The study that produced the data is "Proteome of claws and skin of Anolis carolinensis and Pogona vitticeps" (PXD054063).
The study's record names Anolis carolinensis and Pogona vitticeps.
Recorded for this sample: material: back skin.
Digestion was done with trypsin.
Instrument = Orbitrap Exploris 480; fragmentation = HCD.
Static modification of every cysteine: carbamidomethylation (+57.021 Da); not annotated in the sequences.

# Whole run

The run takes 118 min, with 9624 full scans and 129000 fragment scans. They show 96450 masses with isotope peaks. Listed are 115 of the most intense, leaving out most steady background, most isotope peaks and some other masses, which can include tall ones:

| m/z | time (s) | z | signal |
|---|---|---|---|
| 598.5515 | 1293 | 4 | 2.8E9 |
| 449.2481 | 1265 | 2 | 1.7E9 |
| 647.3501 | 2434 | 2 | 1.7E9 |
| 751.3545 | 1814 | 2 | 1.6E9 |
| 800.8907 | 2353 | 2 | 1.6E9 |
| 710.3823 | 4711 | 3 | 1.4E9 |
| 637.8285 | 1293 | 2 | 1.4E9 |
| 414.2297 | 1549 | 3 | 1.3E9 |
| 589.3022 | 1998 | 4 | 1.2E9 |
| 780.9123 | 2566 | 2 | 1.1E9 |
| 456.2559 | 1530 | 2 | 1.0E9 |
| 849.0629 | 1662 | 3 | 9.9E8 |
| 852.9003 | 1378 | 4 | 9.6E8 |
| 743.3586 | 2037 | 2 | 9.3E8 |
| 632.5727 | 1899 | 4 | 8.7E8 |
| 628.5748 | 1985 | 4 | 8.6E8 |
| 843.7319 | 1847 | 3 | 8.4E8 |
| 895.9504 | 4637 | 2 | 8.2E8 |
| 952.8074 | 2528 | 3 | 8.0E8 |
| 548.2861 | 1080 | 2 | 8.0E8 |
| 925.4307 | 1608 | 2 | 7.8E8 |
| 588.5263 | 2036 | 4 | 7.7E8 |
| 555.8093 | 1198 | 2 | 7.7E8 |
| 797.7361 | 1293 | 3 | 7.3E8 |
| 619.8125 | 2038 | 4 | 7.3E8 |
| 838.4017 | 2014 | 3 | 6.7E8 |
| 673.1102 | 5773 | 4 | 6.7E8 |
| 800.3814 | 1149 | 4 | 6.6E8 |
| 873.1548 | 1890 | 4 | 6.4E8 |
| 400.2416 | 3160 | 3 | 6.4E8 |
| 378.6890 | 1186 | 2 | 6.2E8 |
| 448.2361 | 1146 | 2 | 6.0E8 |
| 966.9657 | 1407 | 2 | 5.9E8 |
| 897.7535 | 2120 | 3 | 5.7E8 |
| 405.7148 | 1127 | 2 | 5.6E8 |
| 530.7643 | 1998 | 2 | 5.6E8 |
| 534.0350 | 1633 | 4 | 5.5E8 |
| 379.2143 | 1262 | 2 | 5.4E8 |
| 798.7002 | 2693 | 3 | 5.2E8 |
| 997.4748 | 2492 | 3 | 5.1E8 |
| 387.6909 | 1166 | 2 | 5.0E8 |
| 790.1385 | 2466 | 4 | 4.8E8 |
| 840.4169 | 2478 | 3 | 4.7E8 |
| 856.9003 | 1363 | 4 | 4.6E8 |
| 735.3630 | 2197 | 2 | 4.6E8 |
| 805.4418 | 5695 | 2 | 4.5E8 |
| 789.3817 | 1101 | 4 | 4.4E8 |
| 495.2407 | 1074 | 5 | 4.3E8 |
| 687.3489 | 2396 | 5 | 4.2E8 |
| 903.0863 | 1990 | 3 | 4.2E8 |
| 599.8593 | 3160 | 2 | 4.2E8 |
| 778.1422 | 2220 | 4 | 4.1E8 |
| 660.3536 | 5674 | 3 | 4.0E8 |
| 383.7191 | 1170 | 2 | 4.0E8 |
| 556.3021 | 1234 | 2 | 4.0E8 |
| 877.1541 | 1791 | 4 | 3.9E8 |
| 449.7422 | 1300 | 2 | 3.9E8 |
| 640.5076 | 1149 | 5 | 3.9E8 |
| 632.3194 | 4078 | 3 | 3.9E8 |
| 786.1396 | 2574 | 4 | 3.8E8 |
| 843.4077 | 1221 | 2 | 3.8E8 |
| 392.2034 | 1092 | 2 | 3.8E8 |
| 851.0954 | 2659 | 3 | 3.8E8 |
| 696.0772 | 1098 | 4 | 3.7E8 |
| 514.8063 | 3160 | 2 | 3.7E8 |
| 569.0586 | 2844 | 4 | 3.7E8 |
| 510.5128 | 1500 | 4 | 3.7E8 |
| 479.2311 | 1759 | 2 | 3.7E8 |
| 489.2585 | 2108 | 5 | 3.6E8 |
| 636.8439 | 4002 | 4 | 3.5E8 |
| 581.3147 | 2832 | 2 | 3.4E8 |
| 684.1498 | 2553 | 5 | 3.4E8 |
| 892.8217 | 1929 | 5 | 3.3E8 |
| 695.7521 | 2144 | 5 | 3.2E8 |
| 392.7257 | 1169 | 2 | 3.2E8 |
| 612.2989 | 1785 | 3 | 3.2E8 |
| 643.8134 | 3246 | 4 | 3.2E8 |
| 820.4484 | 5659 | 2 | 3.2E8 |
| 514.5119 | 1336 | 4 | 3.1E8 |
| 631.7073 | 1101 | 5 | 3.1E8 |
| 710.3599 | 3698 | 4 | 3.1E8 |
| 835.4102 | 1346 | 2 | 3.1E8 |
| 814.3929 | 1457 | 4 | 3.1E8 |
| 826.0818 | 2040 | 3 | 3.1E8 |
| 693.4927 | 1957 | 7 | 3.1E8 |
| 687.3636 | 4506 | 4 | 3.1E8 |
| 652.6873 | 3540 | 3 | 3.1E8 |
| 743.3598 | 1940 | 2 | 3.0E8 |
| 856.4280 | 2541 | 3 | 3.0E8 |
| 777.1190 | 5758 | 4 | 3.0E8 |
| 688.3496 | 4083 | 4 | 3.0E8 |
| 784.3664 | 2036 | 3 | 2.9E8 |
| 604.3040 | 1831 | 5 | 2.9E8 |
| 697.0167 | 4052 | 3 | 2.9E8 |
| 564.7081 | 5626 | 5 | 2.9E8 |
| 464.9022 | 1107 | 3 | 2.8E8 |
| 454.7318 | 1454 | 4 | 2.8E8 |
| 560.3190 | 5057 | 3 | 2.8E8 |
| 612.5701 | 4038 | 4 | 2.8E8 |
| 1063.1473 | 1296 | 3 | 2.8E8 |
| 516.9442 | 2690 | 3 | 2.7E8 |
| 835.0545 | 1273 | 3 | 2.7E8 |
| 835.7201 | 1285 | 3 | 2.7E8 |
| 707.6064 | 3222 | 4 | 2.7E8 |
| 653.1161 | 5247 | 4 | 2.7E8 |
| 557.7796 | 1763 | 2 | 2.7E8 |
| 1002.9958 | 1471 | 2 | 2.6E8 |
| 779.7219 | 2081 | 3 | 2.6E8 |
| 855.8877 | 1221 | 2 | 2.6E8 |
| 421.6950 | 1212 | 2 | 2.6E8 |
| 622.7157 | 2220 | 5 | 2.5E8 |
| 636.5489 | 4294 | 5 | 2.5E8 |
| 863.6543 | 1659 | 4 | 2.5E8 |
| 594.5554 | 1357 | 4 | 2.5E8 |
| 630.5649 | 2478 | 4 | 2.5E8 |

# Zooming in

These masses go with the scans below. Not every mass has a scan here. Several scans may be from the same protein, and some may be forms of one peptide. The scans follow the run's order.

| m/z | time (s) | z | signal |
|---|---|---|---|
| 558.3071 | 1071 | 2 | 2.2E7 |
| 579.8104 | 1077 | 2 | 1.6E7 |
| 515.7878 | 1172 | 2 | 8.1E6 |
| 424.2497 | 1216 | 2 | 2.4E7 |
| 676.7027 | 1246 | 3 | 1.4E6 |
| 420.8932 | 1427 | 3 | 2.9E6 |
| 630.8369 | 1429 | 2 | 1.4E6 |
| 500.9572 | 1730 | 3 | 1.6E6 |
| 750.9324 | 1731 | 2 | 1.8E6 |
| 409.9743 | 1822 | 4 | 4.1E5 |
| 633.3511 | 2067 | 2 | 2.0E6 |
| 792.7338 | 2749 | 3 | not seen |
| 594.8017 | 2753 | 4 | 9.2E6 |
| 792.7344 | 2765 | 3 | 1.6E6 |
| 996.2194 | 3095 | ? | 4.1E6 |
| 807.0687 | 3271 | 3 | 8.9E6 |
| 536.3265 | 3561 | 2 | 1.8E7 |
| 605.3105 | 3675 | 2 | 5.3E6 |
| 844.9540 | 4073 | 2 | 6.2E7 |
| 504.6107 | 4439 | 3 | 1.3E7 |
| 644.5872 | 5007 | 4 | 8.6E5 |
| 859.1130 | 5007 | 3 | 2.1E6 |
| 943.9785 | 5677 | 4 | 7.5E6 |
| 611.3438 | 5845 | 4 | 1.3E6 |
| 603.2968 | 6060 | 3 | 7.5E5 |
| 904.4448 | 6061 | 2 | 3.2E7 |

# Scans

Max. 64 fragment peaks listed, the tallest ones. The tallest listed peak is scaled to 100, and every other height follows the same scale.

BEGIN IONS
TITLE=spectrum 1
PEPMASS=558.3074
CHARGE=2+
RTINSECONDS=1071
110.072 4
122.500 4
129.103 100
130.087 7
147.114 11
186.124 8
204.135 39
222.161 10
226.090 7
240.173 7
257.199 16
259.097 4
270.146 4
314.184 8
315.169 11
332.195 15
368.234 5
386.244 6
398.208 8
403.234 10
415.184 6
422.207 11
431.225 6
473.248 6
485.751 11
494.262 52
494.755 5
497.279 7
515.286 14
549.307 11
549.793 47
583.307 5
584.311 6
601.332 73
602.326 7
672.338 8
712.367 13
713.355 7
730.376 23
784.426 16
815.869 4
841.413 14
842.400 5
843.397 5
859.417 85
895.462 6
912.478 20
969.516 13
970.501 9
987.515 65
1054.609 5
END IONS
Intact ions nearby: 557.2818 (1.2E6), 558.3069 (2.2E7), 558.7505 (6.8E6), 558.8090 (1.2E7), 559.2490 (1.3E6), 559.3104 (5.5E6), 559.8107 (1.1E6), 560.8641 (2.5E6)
Putative peptide: KKEEPTAQGK (confidence 99%)
Assigned peaks: 147.114 y(1), 204.135 y(2), 332.195 y(3), 403.234 y(4), 601.332 y(6), 730.376 y(7), 859.417 y(8), 987.515 y(9), 494.262 y(9)++, 257.199 b(2), 386.244 b(3), 515.286 b(4), 784.426 b(7), 912.478 b(8), 969.516 b(9), 129.103 y(1)-H2O, 130.087 y(1)-NH3, 186.124 y(2)-H2O, 314.184 y(3)-H2O, 315.169 y(3)-NH3, 584.311 y(6)-NH3, 712.367 y(7)-H2O, 713.355 y(7)-NH3, 841.413 y(8)-H2O, 842.400 y(8)-NH3, 970.501 y(9)-NH3, 485.751 y(9)-NH3++, 240.173 b(2)-NH3, 368.234 b(3)-H2O, 497.279 b(4)-H2O, 895.462 b(8)-NH3, 549.307 precursor-H2O++, 549.793 precursor-NH3++, 270.146 internal-PTA, 398.208 internal-PTAQ

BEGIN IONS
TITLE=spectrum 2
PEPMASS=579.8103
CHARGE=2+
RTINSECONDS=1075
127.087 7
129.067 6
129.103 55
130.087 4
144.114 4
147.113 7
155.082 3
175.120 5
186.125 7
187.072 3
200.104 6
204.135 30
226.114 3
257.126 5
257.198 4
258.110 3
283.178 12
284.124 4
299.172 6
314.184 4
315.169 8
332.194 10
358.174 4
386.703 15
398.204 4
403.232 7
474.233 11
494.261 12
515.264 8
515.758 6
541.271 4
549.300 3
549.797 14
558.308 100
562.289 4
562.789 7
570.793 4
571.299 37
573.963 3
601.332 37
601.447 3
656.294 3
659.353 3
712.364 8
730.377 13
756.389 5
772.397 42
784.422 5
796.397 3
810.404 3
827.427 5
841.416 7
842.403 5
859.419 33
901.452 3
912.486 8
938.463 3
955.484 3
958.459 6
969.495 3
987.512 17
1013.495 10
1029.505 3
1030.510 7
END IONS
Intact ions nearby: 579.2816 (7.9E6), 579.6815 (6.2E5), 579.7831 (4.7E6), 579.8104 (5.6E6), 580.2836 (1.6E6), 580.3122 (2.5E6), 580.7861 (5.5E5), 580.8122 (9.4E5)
Compared with scan 1, the neutral mass is about 43.01 Da heavier. Recurring here: that scan's y(2), y(3), y(4), y(6), y(7), y(8), y(9) and y(9)++. Shifted by that mass: that scan's b(7) to 827.427, b(8) to 955.484.
Putative peptide: K[Carbamyl]KEEPTAQGK (confidence 65%); or [Carbamyl]-KKEEPTAQGK (confidence 20%)
Assigned peaks (best match): 147.113 y(1), 204.135 y(2), 332.194 y(3), 403.232 y(4), 601.332 y(6), 730.377 y(7), 859.419 y(8), 987.512 y(9), 494.261 y(9)++, 756.389 b(6), 827.427 b(7), 955.484 b(8), 129.103 y(1)-H2O, 130.087 y(1)-NH3, 186.125 y(2)-H2O, 314.184 y(3)-H2O, 315.169 y(3)-NH3, 712.364 y(7)-H2O, 841.416 y(8)-H2O, 969.495 y(9)-H2O, 283.178 b(2)-NH3, 810.404 b(7)-NH3, 938.463 b(8)-NH3, 144.114 a(1), 571.299 precursor-NH3++, 200.104 internal-AQ, 257.126 internal-AQG, 358.174 internal-TAQG, 398.204 internal-PTAQ

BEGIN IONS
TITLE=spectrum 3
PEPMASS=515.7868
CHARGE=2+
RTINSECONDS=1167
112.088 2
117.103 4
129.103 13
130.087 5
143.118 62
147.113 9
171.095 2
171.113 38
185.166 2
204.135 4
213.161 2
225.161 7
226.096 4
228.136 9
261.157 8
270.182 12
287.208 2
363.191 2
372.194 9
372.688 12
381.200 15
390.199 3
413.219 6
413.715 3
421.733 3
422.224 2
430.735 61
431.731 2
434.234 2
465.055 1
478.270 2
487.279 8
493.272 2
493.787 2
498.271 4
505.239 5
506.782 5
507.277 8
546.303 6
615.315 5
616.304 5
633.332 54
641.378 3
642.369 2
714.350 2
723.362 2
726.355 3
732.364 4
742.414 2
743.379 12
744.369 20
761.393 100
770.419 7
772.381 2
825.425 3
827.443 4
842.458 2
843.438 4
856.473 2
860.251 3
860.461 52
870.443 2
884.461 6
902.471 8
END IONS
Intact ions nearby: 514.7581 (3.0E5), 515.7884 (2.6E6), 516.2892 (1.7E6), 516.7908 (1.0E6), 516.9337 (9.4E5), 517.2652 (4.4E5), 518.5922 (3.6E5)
Putative peptide: GLVQSREGGK (confidence 99%)
Assigned peaks: 147.113 y(1), 204.135 y(2), 261.157 y(3), 390.199 y(4), 546.303 y(5), 633.332 y(6), 761.393 y(7), 381.200 y(7)++, 860.461 y(8), 430.735 y(8)++, 487.279 y(9)++, 171.113 b(2), 270.182 b(3), 641.378 b(6), 770.419 b(7), 827.443 b(8), 884.461 b(9), 129.103 y(1)-H2O, 130.087 y(1)-NH3, 616.304 y(6)-NH3, 743.379 y(7)-H2O, 744.369 y(7)-NH3, 372.688 y(7)-NH3++, 842.458 y(8)-H2O, 843.438 y(8)-NH3, 421.733 y(8)-H2O++, 422.224 y(8)-NH3++, 478.270 y(9)-H2O++, 143.118 a(2), 856.473 a(9), 506.782 precursor-H2O++, 507.277 precursor-NH3++, 185.166 internal-LV-CO, 213.161 internal-LV, 228.136 internal-VQ, 112.088 imm(R-NH3)

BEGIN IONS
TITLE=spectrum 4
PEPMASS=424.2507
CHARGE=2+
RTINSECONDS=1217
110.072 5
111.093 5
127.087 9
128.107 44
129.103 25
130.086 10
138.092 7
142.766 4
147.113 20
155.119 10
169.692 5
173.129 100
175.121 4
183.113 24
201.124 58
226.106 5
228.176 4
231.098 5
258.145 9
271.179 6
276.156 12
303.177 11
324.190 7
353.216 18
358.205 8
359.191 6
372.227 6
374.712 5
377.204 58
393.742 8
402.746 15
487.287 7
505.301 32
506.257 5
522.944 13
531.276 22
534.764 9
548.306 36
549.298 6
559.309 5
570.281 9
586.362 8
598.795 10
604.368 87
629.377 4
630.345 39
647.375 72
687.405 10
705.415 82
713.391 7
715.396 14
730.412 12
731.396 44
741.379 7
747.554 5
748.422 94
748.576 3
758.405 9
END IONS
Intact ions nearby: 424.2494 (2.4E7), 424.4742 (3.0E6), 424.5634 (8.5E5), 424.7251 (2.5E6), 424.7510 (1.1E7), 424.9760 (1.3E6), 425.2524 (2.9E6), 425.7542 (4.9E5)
Putative peptide: VTVK[Carbamyl]TEK (confidence 90%)
Assigned peaks: 147.113 y(1), 276.156 y(2), 377.204 y(3), 548.306 y(4), 647.375 y(5), 324.190 y(5)++, 748.422 y(6), 374.712 y(6)++, 201.124 b(2), 129.103 y(1)-H2O, 130.086 y(1)-NH3, 258.145 y(2)-H2O, 359.191 y(3)-H2O, 531.276 y(4)-NH3, 630.345 y(5)-NH3, 730.412 y(6)-H2O, 731.396 y(6)-NH3, 183.113 b(2)-H2O, 173.129 a(2), 231.098 internal-TE, 271.179 internal-VK[Carbamyl], 372.227 internal-TVK[Carbamyl]

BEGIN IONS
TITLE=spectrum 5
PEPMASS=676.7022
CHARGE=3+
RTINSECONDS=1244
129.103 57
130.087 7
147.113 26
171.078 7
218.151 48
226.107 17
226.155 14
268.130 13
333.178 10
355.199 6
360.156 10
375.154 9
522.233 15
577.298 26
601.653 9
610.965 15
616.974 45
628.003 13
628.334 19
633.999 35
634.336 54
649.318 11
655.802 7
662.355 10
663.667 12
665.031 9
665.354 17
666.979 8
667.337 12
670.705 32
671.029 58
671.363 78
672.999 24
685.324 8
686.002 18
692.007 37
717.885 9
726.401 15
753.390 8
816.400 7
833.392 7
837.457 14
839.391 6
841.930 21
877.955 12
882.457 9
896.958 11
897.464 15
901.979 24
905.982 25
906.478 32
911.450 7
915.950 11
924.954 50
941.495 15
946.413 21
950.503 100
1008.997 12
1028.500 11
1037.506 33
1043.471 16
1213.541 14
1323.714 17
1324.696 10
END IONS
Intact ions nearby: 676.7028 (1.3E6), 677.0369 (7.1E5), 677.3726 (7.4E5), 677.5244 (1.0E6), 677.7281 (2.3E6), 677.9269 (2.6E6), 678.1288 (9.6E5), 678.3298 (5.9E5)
Putative peptide: KPEKERIEAQNKPFDAK (confidence 99%)
Assigned peaks: 147.113 y(1), 218.151 y(2), 333.178 y(3), 577.298 y(5), 837.457 y(14)++, 901.979 y(15)++, 601.653 y(15)+++, 950.503 y(16)++, 226.155 b(2), 355.199 b(3), 1323.714 b(11), 662.355 b(11)++, 726.401 b(12)++, 905.982 b(15)++, 941.495 b(16)++, 129.103 y(1)-H2O, 130.087 y(1)-NH3, 717.885 b(12)-NH3++, 897.464 b(15)-NH3++, 670.705 precursor-H2O+++, 671.029 precursor-NH3+++, 360.156 internal-PFD, 671.363 precursor-NH3+++ M+1, 906.478 b(15)++ M+1

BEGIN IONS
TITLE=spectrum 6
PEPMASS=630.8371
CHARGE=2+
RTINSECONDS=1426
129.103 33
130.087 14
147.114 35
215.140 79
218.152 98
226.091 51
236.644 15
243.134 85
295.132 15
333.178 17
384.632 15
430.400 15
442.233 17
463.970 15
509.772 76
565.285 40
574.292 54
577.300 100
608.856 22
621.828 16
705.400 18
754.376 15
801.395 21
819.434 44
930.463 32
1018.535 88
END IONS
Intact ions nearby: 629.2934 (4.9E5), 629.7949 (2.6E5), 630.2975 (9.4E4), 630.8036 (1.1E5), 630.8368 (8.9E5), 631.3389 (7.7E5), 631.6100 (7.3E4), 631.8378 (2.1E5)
Relative to scan 5, the neutral mass is about 767.43 Da lighter. Recurring here: that scan's y(1), y(2), y(3) and y(5).
Putative peptide: IEAQNKPFDAK (confidence 99%)
Assigned peaks: 147.114 y(1), 218.152 y(2), 333.178 y(3), 577.300 y(5), 705.400 y(6), 819.434 y(7), 1018.535 y(9), 509.772 y(9)++, 574.292 y(10)++, 243.134 b(2), 442.233 b(4), 129.103 y(1)-H2O, 130.087 y(1)-NH3, 930.463 y(8)-NH3, 565.285 y(10)-H2O++, 215.140 a(2), 621.828 precursor-H2O++

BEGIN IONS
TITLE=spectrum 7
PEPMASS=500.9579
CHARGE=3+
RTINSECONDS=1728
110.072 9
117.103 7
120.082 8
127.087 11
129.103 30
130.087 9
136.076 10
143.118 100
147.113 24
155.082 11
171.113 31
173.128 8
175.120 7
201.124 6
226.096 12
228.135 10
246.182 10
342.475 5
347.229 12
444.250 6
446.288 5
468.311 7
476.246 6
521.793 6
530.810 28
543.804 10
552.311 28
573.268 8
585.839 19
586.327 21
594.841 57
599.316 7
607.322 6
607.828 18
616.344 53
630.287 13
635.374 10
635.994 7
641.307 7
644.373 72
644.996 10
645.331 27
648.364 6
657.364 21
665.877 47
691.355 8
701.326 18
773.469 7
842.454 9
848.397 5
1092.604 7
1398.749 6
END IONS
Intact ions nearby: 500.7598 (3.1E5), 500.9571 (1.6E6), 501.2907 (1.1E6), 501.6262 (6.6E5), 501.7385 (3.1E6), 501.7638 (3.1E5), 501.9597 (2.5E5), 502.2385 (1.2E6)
Compared with scan 3, the neutral mass is about 470.29 Da heavier. Shared peaks include scan 3's b(2) and y(1). Shifted by that mass, divided by the ion's charge: that scan's y(7)++ to 616.344 (y(11)++ here), y(8)++ to 665.877 (y(12)++ here).
Putative peptide: GLVQSREGGK[Carbamyl]VTVK (confidence 75%)
Assigned peaks: 147.113 y(1), 246.182 y(2), 347.229 y(3), 552.311 y(10)++, 616.344 y(11)++, 665.877 y(12)++, 444.250 y(12)+++, 171.113 b(2), 129.103 y(1)-H2O, 130.087 y(1)-NH3, 543.804 y(10)-NH3++, 607.828 y(11)-NH3++, 657.364 y(12)-NH3++, 143.118 a(2), 173.128 internal-VT-CO, 201.124 internal-VT, 228.135 internal-VQ

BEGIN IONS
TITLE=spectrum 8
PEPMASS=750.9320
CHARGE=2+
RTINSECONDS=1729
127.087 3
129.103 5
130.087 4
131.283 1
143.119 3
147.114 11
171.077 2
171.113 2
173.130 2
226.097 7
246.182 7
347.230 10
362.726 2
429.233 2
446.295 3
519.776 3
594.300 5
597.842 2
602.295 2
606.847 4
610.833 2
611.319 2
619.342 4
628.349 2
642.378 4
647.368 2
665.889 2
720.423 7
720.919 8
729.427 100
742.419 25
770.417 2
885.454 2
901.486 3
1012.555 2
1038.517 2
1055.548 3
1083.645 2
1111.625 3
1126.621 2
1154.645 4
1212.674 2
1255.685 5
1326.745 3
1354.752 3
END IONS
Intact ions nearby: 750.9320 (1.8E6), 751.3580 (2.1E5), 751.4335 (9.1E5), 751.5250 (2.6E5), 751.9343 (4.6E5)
Putative peptide: GLVQSREGGK[Carbamyl]VTVK (confidence 40%)
Assigned peaks: 147.114 y(1), 246.182 y(2), 347.230 y(3), 446.295 y(4), 665.889 y(12)++, 171.113 b(2), 770.417 b(7), 1055.548 b(10), 1154.645 b(11), 1255.685 b(12), 628.349 b(12)++, 1354.752 b(13), 129.103 y(1)-H2O, 130.087 y(1)-NH3, 1038.517 b(10)-NH3, 519.776 b(10)-NH3++, 619.342 b(12)-H2O++, 143.119 a(2), 742.419 precursor-NH3++

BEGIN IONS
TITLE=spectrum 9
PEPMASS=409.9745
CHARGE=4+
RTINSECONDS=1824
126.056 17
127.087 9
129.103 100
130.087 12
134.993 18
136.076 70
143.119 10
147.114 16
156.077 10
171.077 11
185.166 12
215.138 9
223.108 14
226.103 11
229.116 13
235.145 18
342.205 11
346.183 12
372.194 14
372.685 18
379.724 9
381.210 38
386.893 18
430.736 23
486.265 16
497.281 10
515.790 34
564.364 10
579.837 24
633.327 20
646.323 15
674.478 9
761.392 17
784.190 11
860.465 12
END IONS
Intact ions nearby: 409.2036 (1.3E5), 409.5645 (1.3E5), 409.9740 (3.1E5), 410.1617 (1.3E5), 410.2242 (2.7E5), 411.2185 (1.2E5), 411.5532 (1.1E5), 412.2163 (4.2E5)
Compared with scan 3, this peptide measures about 606.31 Da heavier. Shared peaks include that scan's y(1), y(7), y(8) and y(8)++.
Putative peptide: ESYVKGLVQSREGGK (confidence 90%)
Assigned peaks: 147.114 y(1), 761.392 y(7), 860.465 y(8), 430.736 y(8)++, 515.790 y(10)++, 579.837 y(11)++, 386.893 y(11)+++, 129.103 y(1)-H2O, 130.087 y(1)-NH3, 372.194 y(4)-H2O, 372.685 y(7)-NH3++, 646.323 b(6)-H2O, 136.076 imm(Y)

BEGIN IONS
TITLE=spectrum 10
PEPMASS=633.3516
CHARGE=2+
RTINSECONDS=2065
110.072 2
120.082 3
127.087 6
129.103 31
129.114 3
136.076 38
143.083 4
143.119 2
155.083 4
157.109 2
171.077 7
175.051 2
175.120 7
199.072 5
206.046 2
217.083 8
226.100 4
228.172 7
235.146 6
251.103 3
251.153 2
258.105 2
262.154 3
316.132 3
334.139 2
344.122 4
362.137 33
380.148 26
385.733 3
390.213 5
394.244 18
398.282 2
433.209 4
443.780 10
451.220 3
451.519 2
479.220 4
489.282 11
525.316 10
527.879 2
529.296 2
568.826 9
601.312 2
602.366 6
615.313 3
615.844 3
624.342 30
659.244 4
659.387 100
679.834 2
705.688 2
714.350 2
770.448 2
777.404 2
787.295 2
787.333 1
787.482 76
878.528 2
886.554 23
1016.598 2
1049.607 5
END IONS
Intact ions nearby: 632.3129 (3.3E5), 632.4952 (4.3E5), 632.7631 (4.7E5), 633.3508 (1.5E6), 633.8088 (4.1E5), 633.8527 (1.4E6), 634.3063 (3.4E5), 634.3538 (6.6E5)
Compared with scan 9, this peptide measures about 371.18 Da lighter. Moved by the same mass, divided by the ion's charge: that scan's y(7) to 390.213 (y(3) here), y(8) to 489.282 (y(4) here), y(11)++ to 394.244 (y(7)++ here).
Putative peptide: ESYVKGLVQSR (confidence 99%)
Assigned peaks: 175.120 y(1), 262.154 y(2), 390.213 y(3), 489.282 y(4), 602.366 y(5), 659.387 y(6), 787.482 y(7), 394.244 y(7)++, 886.554 y(8), 443.780 y(8)++, 1049.607 y(9), 525.316 y(9)++, 568.826 y(10)++, 217.083 b(2), 380.148 b(3), 479.220 b(4), 157.109 y(1)-H2O, 770.448 y(7)-NH3, 385.733 y(7)-NH3++, 199.072 b(2)-H2O, 362.137 b(3)-H2O, 451.220 a(4), 624.342 precursor-H2O++, 228.172 internal-VK, 251.103 internal-SY, 398.282 internal-VKGL, 129.114 imm(R), 136.076 imm(Y)

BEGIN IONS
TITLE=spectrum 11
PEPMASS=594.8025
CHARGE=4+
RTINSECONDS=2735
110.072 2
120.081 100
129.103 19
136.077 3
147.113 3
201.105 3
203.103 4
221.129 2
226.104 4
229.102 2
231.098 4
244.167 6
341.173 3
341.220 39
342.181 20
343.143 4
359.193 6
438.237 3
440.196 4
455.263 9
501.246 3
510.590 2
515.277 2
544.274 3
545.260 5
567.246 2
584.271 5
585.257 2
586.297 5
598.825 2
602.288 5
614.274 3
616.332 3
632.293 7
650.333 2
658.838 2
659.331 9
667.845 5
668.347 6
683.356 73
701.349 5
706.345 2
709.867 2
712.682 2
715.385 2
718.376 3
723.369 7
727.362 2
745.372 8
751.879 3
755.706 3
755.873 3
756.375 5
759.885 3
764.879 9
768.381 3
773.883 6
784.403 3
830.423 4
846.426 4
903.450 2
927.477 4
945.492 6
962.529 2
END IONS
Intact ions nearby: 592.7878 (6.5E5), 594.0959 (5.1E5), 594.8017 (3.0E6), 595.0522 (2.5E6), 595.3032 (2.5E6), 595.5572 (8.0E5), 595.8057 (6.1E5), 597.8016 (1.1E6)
Putative peptide: TEKGESLTVKEDQTFPMNPPK (confidence 99%)
Assigned peaks: 147.113 y(1), 244.167 y(2), 341.220 y(3), 455.263 y(4), 586.297 y(5), 683.356 y(6), 342.181 y(6)++, 830.423 y(7), 231.098 b(2), 359.193 b(3), 545.260 b(5), 632.293 b(6), 745.372 b(7), 846.426 b(8), 945.492 b(9), 659.331 b(12)++, 723.369 b(13)++, 773.883 b(14)++, 129.103 y(1)-H2O, 438.237 y(4)-NH3, 614.274 b(6)-H2O, 727.362 b(7)-H2O, 927.477 b(9)-H2O, 650.333 b(12)-H2O++, 764.879 b(14)-H2O++, 203.103 a(2), 201.105 internal-PM-CO, 229.102 internal-PM, 343.143 internal-PMN, 440.196 internal-PMNP, 120.081 imm(F)

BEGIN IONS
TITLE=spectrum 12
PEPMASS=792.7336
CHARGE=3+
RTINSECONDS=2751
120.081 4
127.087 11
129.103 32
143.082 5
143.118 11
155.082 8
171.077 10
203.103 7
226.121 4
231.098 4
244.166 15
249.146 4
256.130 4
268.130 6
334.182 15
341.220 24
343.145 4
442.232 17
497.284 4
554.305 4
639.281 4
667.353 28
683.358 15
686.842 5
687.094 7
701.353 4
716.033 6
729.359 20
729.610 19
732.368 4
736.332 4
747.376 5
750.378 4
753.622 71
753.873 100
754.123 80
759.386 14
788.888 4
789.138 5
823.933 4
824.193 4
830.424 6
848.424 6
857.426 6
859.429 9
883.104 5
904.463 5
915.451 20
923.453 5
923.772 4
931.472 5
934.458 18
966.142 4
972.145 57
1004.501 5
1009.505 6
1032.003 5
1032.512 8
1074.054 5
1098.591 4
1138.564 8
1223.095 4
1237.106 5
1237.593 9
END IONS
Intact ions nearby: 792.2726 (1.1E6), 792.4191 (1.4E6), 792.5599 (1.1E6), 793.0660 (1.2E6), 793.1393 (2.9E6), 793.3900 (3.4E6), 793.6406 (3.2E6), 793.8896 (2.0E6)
The same neutral mass as scan 11, at another charge and at about the same time. Recurring here: that scan's b(2), y(2), y(3), y(6) and y(7).
Putative peptide: TEKGESLTVKEDQTFPMNPPK (confidence 90%)
Assigned peaks: 244.166 y(2), 341.220 y(3), 683.358 y(6), 830.424 y(7), 931.472 y(8), 1009.505 y(18)++, 716.033 y(19)+++, 231.098 b(2), 129.103 y(1)-H2O, 203.103 a(2), 120.081 imm(F)

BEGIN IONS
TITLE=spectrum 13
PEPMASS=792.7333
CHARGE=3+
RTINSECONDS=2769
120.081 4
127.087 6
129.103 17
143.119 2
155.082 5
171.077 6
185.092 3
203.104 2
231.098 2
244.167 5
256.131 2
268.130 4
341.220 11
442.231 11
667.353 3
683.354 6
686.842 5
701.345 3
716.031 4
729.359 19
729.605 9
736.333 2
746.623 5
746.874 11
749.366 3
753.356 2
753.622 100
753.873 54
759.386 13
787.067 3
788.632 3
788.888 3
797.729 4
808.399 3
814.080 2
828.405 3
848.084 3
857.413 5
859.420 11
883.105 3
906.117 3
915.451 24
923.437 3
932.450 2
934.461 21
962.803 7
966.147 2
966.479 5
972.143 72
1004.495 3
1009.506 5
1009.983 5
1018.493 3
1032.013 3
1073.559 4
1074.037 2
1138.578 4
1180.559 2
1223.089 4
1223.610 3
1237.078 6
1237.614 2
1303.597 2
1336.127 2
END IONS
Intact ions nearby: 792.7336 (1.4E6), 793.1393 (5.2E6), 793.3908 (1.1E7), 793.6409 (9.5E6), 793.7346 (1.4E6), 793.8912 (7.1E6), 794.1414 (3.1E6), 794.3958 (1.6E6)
Same precursor as scan 12 and at about the same time. The peaks in common include scan 12's b(2), y(2), y(3), y(6) and y(18)++.
Putative peptide: TEKGESLTVKEDQTFPMNPPK (confidence 90%)
Assigned peaks: 244.167 y(2), 341.220 y(3), 683.354 y(6), 1303.597 y(11), 1009.506 y(18)++, 1073.559 y(19)++, 231.098 b(2), 1018.493 b(18)++, 129.103 y(1)-H2O, 828.405 b(8)-H2O, 1009.983 b(18)-NH3++, 203.104 a(2), 787.067 precursor-NH3+++, 120.081 imm(F)

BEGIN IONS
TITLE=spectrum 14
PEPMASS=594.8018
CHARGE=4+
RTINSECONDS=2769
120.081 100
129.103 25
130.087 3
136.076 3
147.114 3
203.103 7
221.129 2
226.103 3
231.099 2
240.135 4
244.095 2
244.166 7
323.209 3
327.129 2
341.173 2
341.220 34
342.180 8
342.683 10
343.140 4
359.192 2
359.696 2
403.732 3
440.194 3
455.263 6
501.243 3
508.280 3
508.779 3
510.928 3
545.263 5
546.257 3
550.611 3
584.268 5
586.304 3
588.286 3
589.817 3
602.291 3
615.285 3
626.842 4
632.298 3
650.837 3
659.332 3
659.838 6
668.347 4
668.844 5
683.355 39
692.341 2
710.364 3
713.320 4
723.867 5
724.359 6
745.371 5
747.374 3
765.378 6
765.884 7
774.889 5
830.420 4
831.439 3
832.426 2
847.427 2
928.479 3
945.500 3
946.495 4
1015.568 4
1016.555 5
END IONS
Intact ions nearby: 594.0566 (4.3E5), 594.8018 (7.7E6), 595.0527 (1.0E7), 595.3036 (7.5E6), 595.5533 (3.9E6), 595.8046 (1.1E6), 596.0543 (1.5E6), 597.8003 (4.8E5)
Same neutral mass as scan 13, at another charge and at about the same time. Shared peaks include scan 13's b(2), y(2), y(3) and y(6).
Putative peptide: TEKGESLTVKEDQTFPMNPPK (confidence 99%)
Assigned peaks: 147.114 y(1), 244.166 y(2), 341.220 y(3), 455.263 y(4), 586.304 y(5), 683.355 y(6), 342.180 y(6)++, 830.420 y(7), 765.884 y(13)++, 510.928 y(13)+++, 231.099 b(2), 359.192 b(3), 545.263 b(5), 632.298 b(6), 745.371 b(7), 945.500 b(9), 659.332 b(12)++, 847.427 b(15)++, 129.103 y(1)-H2O, 130.087 y(1)-NH3, 323.209 y(3)-H2O, 928.479 b(9)-NH3, 765.378 b(14)-NH3++, 203.103 a(2), 244.095 internal-DQ, 120.081 imm(F)

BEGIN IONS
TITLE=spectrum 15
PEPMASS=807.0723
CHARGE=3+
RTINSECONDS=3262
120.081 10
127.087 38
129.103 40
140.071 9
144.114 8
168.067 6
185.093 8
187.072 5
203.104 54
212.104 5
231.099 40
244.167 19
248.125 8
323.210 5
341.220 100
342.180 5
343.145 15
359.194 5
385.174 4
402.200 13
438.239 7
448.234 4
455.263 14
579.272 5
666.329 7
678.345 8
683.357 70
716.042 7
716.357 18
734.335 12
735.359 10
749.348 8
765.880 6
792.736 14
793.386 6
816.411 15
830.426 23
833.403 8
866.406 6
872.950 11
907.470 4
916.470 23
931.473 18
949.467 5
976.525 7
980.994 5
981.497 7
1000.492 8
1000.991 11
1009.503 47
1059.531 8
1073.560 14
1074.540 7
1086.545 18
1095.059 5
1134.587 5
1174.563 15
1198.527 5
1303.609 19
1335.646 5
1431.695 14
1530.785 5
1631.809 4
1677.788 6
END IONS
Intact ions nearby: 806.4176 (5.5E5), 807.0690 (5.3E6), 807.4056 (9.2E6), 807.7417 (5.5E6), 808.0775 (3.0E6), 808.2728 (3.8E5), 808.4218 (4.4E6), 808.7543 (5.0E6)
Compared with scan 11, the neutral mass is about 43.01 Da heavier. Recurring here: scan 11's b(2), y(2), y(3), y(4), y(6), y(6)++ and y(7). Shifted by that mass: that scan's b(3) to 402.200.
Putative peptide: TEK[Carbamyl]GESLTVKEDQTFPMNPPK (confidence 90%)
Assigned peaks: 244.167 y(2), 341.220 y(3), 455.263 y(4), 683.357 y(6), 342.180 y(6)++, 830.426 y(7), 931.473 y(8), 1059.531 y(9), 1174.563 y(10), 1303.609 y(11), 1431.695 y(12), 716.357 y(12)++, 1530.785 y(13), 765.880 y(13)++, 1631.809 y(14), 816.411 y(14)++, 872.950 y(15)++, 916.470 y(16)++, 980.994 y(17)++, 1009.503 y(18)++, 1095.059 y(19)++, 231.099 b(2), 402.200 b(3), 129.103 y(1)-H2O, 323.210 y(3)-H2O, 438.239 y(4)-NH3, 666.329 y(6)-NH3, 579.272 y(10)-NH3++, 907.470 y(16)-H2O++, 1000.492 y(18)-H2O++, 1000.991 y(18)-NH3++, 1086.545 y(19)-NH3++, 385.174 b(3)-NH3, 203.104 a(2), 187.072 internal-GE, 212.104 internal-NP, 343.145 internal-PMN, 120.081 imm(F), 981.497 y(17)++ M+1

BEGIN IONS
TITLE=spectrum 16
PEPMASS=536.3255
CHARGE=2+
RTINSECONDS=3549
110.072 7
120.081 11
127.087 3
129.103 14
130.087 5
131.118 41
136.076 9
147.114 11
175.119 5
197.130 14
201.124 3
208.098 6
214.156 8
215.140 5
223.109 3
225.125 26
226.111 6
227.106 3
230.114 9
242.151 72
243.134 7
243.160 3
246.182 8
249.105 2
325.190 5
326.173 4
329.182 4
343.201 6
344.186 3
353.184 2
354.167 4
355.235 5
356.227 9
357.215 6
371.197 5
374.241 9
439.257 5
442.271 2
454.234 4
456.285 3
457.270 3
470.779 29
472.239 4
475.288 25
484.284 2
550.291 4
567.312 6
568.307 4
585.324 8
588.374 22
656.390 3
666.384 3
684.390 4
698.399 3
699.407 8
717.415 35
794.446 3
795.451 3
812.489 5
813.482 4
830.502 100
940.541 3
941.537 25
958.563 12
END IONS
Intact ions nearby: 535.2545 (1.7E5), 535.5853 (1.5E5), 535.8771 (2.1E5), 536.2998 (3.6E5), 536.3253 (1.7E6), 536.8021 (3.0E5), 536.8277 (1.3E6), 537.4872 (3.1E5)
Putative peptide: IQLELTQVK (confidence 99%)
Assigned peaks: 147.114 y(1), 246.182 y(2), 374.241 y(3), 475.288 y(4), 588.374 y(5), 717.415 y(6), 830.502 y(7), 958.563 y(8), 242.151 b(2), 355.235 b(3), 484.284 b(4), 129.103 y(1)-H2O, 130.087 y(1)-NH3, 357.215 y(3)-NH3, 699.407 y(6)-H2O, 812.489 y(7)-H2O, 813.482 y(7)-NH3, 940.541 y(8)-H2O, 941.537 y(8)-NH3, 470.779 y(8)-H2O++, 225.125 b(2)-NH3, 214.156 a(2), 456.285 a(4), 197.130 internal-LT-H2O, 215.140 internal-LT, 230.114 internal-TQ, 243.134 internal-LE, 325.190 internal-LTQ-H2O, 326.173 internal-ELT-H2O, 329.182 internal-TQV, 343.201 internal-LTQ, 344.186 internal-ELT, 353.184 internal-QLE-H2O, 371.197 internal-QLE, 442.271 internal-LTQV, 457.270 internal-LELT, 472.239 internal-ELTQ

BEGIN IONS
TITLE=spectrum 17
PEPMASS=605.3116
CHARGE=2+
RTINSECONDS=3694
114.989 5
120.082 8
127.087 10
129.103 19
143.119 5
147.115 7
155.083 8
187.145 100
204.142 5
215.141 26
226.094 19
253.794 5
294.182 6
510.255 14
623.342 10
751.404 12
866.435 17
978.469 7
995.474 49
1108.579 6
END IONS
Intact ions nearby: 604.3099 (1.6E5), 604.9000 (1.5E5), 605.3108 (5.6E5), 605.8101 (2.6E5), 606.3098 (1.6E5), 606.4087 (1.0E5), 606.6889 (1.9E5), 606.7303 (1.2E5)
Putative peptide: TLEDQLSEFK (confidence 90%)
Assigned peaks: 147.115 y(1), 294.182 y(2), 510.255 y(4), 623.342 y(5), 751.404 y(6), 866.435 y(7), 995.474 y(8), 1108.579 y(9), 215.141 b(2), 129.103 y(1)-H2O, 187.145 a(2), 120.082 imm(F)

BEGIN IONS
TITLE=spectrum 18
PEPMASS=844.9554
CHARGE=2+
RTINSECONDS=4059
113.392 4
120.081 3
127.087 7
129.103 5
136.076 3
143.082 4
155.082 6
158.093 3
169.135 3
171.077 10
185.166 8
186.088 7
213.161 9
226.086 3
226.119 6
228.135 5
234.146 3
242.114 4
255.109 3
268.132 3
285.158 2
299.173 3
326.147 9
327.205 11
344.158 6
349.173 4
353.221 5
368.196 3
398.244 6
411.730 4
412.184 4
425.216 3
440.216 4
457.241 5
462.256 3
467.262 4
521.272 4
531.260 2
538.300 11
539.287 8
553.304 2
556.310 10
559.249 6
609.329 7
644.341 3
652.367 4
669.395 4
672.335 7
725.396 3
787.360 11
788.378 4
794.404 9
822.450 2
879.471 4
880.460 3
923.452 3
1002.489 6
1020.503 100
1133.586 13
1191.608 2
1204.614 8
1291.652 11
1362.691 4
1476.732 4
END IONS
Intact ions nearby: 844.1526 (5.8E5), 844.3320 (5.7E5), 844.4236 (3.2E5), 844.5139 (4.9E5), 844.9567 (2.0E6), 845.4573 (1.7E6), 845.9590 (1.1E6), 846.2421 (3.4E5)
Putative peptide: VLNASAIPEGQFIDSK (confidence 99%)
Assigned peaks: 234.146 y(2), 349.173 y(3), 462.256 y(4), 609.329 y(5), 794.404 y(7), 923.452 y(8), 1020.503 y(9), 1133.586 y(10), 1204.614 y(11), 1291.652 y(12), 1362.691 y(13), 1476.732 y(14), 213.161 b(2), 327.205 b(3), 398.244 b(4), 556.310 b(6), 669.395 b(7), 129.103 y(1)-H2O, 1002.489 y(9)-H2O, 467.262 b(5)-H2O, 538.300 b(6)-H2O, 539.287 b(6)-NH3, 652.367 b(7)-NH3, 185.166 a(2), 158.093 internal-NA-CO, 186.088 internal-NA, 228.135 internal-LN, 299.173 internal-LNA, 344.158 internal-NASA, 412.184 internal-PEGQ, 559.249 internal-PEGQF, 672.335 internal-PEGQFI, 120.081 imm(F)

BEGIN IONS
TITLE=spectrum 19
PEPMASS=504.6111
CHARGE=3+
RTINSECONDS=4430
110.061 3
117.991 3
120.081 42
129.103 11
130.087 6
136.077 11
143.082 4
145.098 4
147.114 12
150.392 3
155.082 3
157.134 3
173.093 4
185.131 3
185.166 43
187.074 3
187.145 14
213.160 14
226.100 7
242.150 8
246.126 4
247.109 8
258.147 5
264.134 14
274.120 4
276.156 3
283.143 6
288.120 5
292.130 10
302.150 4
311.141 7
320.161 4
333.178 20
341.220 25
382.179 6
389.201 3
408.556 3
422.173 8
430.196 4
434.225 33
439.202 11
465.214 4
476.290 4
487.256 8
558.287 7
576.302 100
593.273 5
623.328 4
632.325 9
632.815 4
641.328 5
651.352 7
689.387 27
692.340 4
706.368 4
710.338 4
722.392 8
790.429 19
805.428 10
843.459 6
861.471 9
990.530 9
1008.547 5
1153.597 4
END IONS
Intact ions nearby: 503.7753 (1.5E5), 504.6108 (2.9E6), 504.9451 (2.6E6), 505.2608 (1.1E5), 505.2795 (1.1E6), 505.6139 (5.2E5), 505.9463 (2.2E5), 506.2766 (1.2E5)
Putative peptide: VIQYFATIAATGEK (confidence 98%)
Assigned peaks: 147.114 y(1), 276.156 y(2), 333.178 y(3), 434.225 y(4), 576.302 y(6), 689.387 y(7), 790.429 y(8), 861.471 y(9), 1008.547 y(10), 213.160 b(2), 341.220 b(3), 651.352 b(5), 722.392 b(6), 129.103 y(1)-H2O, 130.087 y(1)-NH3, 258.147 y(2)-H2O, 558.287 y(6)-H2O, 843.459 y(9)-H2O, 1153.597 y(11)-H2O, 641.328 y(12)-H2O++, 487.256 b(4)-NH3, 805.428 b(7)-H2O, 990.530 b(9)-NH3, 185.166 a(2), 143.082 internal-AA, 145.098 internal-AT-CO, 155.082 internal-AT-H2O, 157.134 internal-IA-CO, 173.093 internal-AT, 185.131 internal-IA, 187.074 internal-GE, 242.150 internal-IQ, 264.134 internal-QY-CO, 283.143 internal-YF-CO, 288.120 internal-TGE, 292.130 internal-QY, 302.150 internal-FAT-H2O, 311.141 internal-YF, 320.161 internal-FAT, 382.179 internal-YFA, 439.202 internal-QYF, 120.081 imm(F), 136.077 imm(Y)

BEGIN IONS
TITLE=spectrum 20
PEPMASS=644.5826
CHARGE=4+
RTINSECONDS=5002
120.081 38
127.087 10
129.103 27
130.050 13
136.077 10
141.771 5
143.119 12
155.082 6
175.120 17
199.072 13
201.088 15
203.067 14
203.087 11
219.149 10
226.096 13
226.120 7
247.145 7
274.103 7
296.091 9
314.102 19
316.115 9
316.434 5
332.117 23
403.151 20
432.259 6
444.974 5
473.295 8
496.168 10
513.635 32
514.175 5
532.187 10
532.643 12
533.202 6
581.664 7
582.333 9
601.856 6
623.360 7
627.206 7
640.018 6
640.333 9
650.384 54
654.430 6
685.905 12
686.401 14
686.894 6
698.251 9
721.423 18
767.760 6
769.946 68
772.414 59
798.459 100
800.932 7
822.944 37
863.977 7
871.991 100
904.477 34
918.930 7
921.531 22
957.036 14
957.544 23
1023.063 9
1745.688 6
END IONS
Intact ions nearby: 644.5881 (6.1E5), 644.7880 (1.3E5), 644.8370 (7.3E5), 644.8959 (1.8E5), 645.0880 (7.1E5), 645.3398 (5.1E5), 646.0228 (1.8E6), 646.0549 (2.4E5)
Putative peptide: [Acetyl]-SSDAEMAVFGPAAPFLRKPEKER (confidence 99%)
Assigned peaks: 175.120 y(1), 432.259 y(3), 601.856 y(9)++, 650.384 y(10)++, 685.905 y(11)++, 721.423 y(12)++, 769.946 y(13)++, 513.635 y(13)+++, 798.459 y(14)++, 532.643 y(14)+++, 871.991 y(15)++, 581.664 y(15)+++, 921.531 y(16)++, 957.036 y(17)++, 130.050 b(1), 332.117 b(3), 403.151 b(4), 532.187 b(5), 199.072 b(2)-H2O, 314.102 b(3)-H2O, 514.175 b(5)-H2O, 640.333 precursor-NH3++++, 127.087 internal-GP-CO, 155.082 internal-GP, 201.088 internal-AE, 203.067 internal-SD, 203.087 internal-MA, 219.149 internal-VF-CO, 226.120 internal-GPA, 247.145 internal-VF, 274.103 internal-SDA, 316.115 internal-DAE, 120.081 imm(F), 686.401 y(11)++ M+1, 957.544 y(17)++ M+1

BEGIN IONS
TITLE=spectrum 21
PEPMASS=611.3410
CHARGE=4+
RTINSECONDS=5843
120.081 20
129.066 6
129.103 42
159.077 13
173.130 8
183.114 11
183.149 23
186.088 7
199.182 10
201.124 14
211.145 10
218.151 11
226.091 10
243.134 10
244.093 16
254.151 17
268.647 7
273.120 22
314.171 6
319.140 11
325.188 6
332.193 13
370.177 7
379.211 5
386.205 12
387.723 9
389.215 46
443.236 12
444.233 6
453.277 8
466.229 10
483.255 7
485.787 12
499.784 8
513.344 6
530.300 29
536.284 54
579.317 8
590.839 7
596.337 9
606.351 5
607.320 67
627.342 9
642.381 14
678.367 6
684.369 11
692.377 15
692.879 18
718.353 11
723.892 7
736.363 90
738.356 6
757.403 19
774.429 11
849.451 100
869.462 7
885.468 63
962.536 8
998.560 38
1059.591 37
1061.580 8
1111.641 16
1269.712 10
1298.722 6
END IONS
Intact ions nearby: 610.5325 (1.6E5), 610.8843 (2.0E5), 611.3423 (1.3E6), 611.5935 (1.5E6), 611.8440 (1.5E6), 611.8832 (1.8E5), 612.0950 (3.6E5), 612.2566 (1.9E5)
Putative peptide: LKGTLEDQIISANPLLEAFGNAK (confidence 50%); or IKGTLEDQIISANPLLEAFGNAK (confidence 50%)
Assigned peaks (best match): 218.151 y(2), 332.193 y(3), 389.215 y(4), 536.284 y(5), 268.647 y(5)++, 607.320 y(6), 736.363 y(7), 849.451 y(8), 962.536 y(9), 1059.591 y(10), 530.300 y(10)++, 513.344 b(5), 642.381 b(6), 757.403 b(7), 379.211 b(7)++, 885.468 b(8), 443.236 b(8)++, 998.560 b(9), 499.784 b(9)++, 1111.641 b(10), 1269.712 b(12), 692.377 b(13)++, 129.103 y(1)-H2O, 201.124 y(2)-NH3, 718.353 y(7)-H2O, 590.839 b(11)-H2O++, 159.077 internal-GT, 183.149 internal-PL-CO, 186.088 internal-AN, 211.145 internal-PL, 243.134 internal-LE, 244.093 internal-DQ, 273.120 internal-SAN, 314.171 internal-LEA, 319.140 internal-FGN, 325.188 internal-NPL, 386.205 internal-ISAN, 120.081 imm(F), 692.879 b(13)++ M+1

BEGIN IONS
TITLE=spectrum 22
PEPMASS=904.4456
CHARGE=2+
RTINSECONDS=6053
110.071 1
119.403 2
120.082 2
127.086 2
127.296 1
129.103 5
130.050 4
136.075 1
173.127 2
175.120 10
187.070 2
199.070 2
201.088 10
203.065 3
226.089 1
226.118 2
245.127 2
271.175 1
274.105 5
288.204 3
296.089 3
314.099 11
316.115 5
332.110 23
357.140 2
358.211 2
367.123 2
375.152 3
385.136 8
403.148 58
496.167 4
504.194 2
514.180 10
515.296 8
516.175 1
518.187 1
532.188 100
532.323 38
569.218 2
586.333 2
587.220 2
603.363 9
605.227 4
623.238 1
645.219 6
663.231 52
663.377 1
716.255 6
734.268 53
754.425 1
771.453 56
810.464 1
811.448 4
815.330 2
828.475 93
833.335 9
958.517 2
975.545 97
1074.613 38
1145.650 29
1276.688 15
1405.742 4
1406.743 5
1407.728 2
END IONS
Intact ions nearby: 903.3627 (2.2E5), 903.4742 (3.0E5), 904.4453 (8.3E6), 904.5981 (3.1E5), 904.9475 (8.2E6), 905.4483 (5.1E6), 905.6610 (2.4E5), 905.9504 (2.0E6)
Relative to scan 20, this peptide measures about 767.42 Da lighter. The peaks in common include scan 20's b(1), b(3), b(4), b(5) and y(1).
Putative peptide: [Acetyl]-SSDAEMAVFGPAAPFLR (confidence 99%)
Assigned peaks: 175.120 y(1), 288.204 y(2), 532.323 y(4), 603.363 y(5), 771.453 y(7), 828.475 y(8), 975.545 y(9), 1074.613 y(10), 1145.650 y(11), 1276.688 y(12), 1405.742 y(13), 130.050 b(1), 332.110 b(3), 403.148 b(4), 532.188 b(5), 663.231 b(6), 734.268 b(7), 833.335 b(8), 271.175 y(2)-NH3, 515.296 y(4)-NH3, 586.333 y(5)-NH3, 754.425 y(7)-NH3, 811.448 y(8)-NH3, 958.517 y(9)-NH3, 199.070 b(2)-H2O, 314.099 b(3)-H2O, 385.136 b(4)-H2O, 514.180 b(5)-H2O, 645.219 b(6)-H2O, 716.255 b(7)-H2O, 815.330 b(8)-H2O, 375.152 a(4), 504.194 a(5), 187.070 internal-DA, 201.088 internal-AE, 203.065 internal-SD, 226.118 internal-GPA, 245.127 internal-PF, 274.105 internal-SDA, 316.115 internal-DAE, 358.211 internal-PFL, 120.082 imm(F), 1406.743 y(13) M+1

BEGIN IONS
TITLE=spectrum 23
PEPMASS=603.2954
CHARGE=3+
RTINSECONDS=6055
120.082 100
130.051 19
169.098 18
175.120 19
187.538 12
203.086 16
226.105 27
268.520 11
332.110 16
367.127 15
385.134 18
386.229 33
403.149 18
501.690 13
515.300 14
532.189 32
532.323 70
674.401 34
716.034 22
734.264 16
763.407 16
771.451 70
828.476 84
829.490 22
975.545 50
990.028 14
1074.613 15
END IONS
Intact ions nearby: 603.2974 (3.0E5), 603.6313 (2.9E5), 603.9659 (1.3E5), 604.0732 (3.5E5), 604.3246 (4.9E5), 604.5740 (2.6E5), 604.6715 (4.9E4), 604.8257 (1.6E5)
Same neutral mass as scan 22, at another charge and at about the same time. Recurring here: that scan's b(5), b(7), y(1), y(4), y(7), y(8), y(9) and y(10).
Putative peptide: [Acetyl]-SSDAEMAVFGPAAPFLR (confidence 99%)
Assigned peaks: 175.120 y(1), 532.323 y(4), 674.401 y(6), 771.451 y(7), 386.229 y(7)++, 828.476 y(8), 975.545 y(9), 1074.613 y(10), 130.051 b(1), 332.110 b(3), 403.149 b(4), 532.189 b(5), 734.264 b(7), 515.300 y(4)-NH3, 385.134 b(4)-H2O, 169.098 internal-PA, 203.086 internal-MA, 120.082 imm(F)

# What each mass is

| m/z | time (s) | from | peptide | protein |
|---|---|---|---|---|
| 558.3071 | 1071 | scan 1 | KKEEPTAQGK | Myosin-4-like (A0ABM5FMB9) |
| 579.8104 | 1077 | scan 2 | K[Carbamyl]KEEPTAQGK (site uncertain) | Myosin-4-like (A0ABM5FMB9) |
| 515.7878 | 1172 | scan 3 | GLVQSREGGK | Myosin-4-like (A0ABM5FMB9) |
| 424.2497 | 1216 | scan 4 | VTVK[Carbamyl]TEK | Myosin-4-like (A0ABM5FMB9) |
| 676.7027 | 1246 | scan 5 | KPEKERIEAQNKPFDAK | Myosin-4-like (A0ABM5FMB9) |
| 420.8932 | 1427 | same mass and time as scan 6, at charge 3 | IEAQNKPFDAK | Myosin-4-like (A0ABM5FMB9) |
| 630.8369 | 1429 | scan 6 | IEAQNKPFDAK | Myosin-4-like (A0ABM5FMB9) |
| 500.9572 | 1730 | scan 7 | GLVQSREGGK[Carbamyl]VTVK (uncertain) | Myosin-4-like (A0ABM5FMB9), if the peptide is right |
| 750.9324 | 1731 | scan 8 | GLVQSREGGK[Carbamyl]VTVK (only a guess) | Myosin-4-like (A0ABM5FMB9), if the peptide is right |
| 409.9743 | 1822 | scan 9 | ESYVKGLVQSREGGK | Myosin-4-like (A0ABM5FMB9) |
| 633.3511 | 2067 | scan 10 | ESYVKGLVQSR | Myosin-4-like (A0ABM5FMB9) |
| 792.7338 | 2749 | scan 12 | TEKGESLTVKEDQTFPMNPPK | Myosin-4-like (A0ABM5FMB9) |
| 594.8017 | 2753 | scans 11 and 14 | TEKGESLTVKEDQTFPMNPPK | Myosin-4-like (A0ABM5FMB9) |
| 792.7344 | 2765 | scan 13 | TEKGESLTVKEDQTFPMNPPK | Myosin-4-like (A0ABM5FMB9) |
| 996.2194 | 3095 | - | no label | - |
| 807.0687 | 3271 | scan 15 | TEK[Carbamyl]GESLTVKEDQTFPMNPPK | Myosin-4-like (A0ABM5FMB9) |
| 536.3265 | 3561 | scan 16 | IQLELTQVK | a variant or close relative of Myosin-4-like (A0ABM5FMB9) |
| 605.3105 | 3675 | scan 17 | TLEDQLSEFK | a variant or close relative of Myosin-4-like (A0ABM5FMB9) |
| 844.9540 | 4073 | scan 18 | VLNASAIPEGQFIDSK | a variant or close relative of Myosin-4-like (A0ABM5FMB9) |
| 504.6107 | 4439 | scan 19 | VIQYFATIAATGEK | Myosin-4-like (A0ABM5FMB9) |
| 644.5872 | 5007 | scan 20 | [Acetyl]-SSDAEMAVFGPAAPFLRKPEKER | Myosin-4-like (A0ABM5FMB9) |
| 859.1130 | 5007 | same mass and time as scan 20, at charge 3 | [Acetyl]-SSDAEMAVFGPAAPFLRKPEKER | Myosin-4-like (A0ABM5FMB9) |
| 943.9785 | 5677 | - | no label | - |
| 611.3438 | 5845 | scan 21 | LKGTLEDQIISANPLLEAFGNAK (I or L uncertain) | Myosin-4-like (A0ABM5FMB9) |
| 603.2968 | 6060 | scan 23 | [Acetyl]-SSDAEMAVFGPAAPFLR | Myosin-4-like (A0ABM5FMB9) |
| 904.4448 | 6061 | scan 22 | [Acetyl]-SSDAEMAVFGPAAPFLR | Myosin-4-like (A0ABM5FMB9) |

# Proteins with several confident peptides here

- Scans 1, 2, 3, 4, 5, 6, 9, 10, 11, 12, 13, 14, 15, 16, 17, 18, 19, 20, 21, 22 and 23: 15 peptides of Myosin-4-like (LOC110075058, A0ABM5FMB9) or of its close relatives. Scans 7 and 8 may belong here too.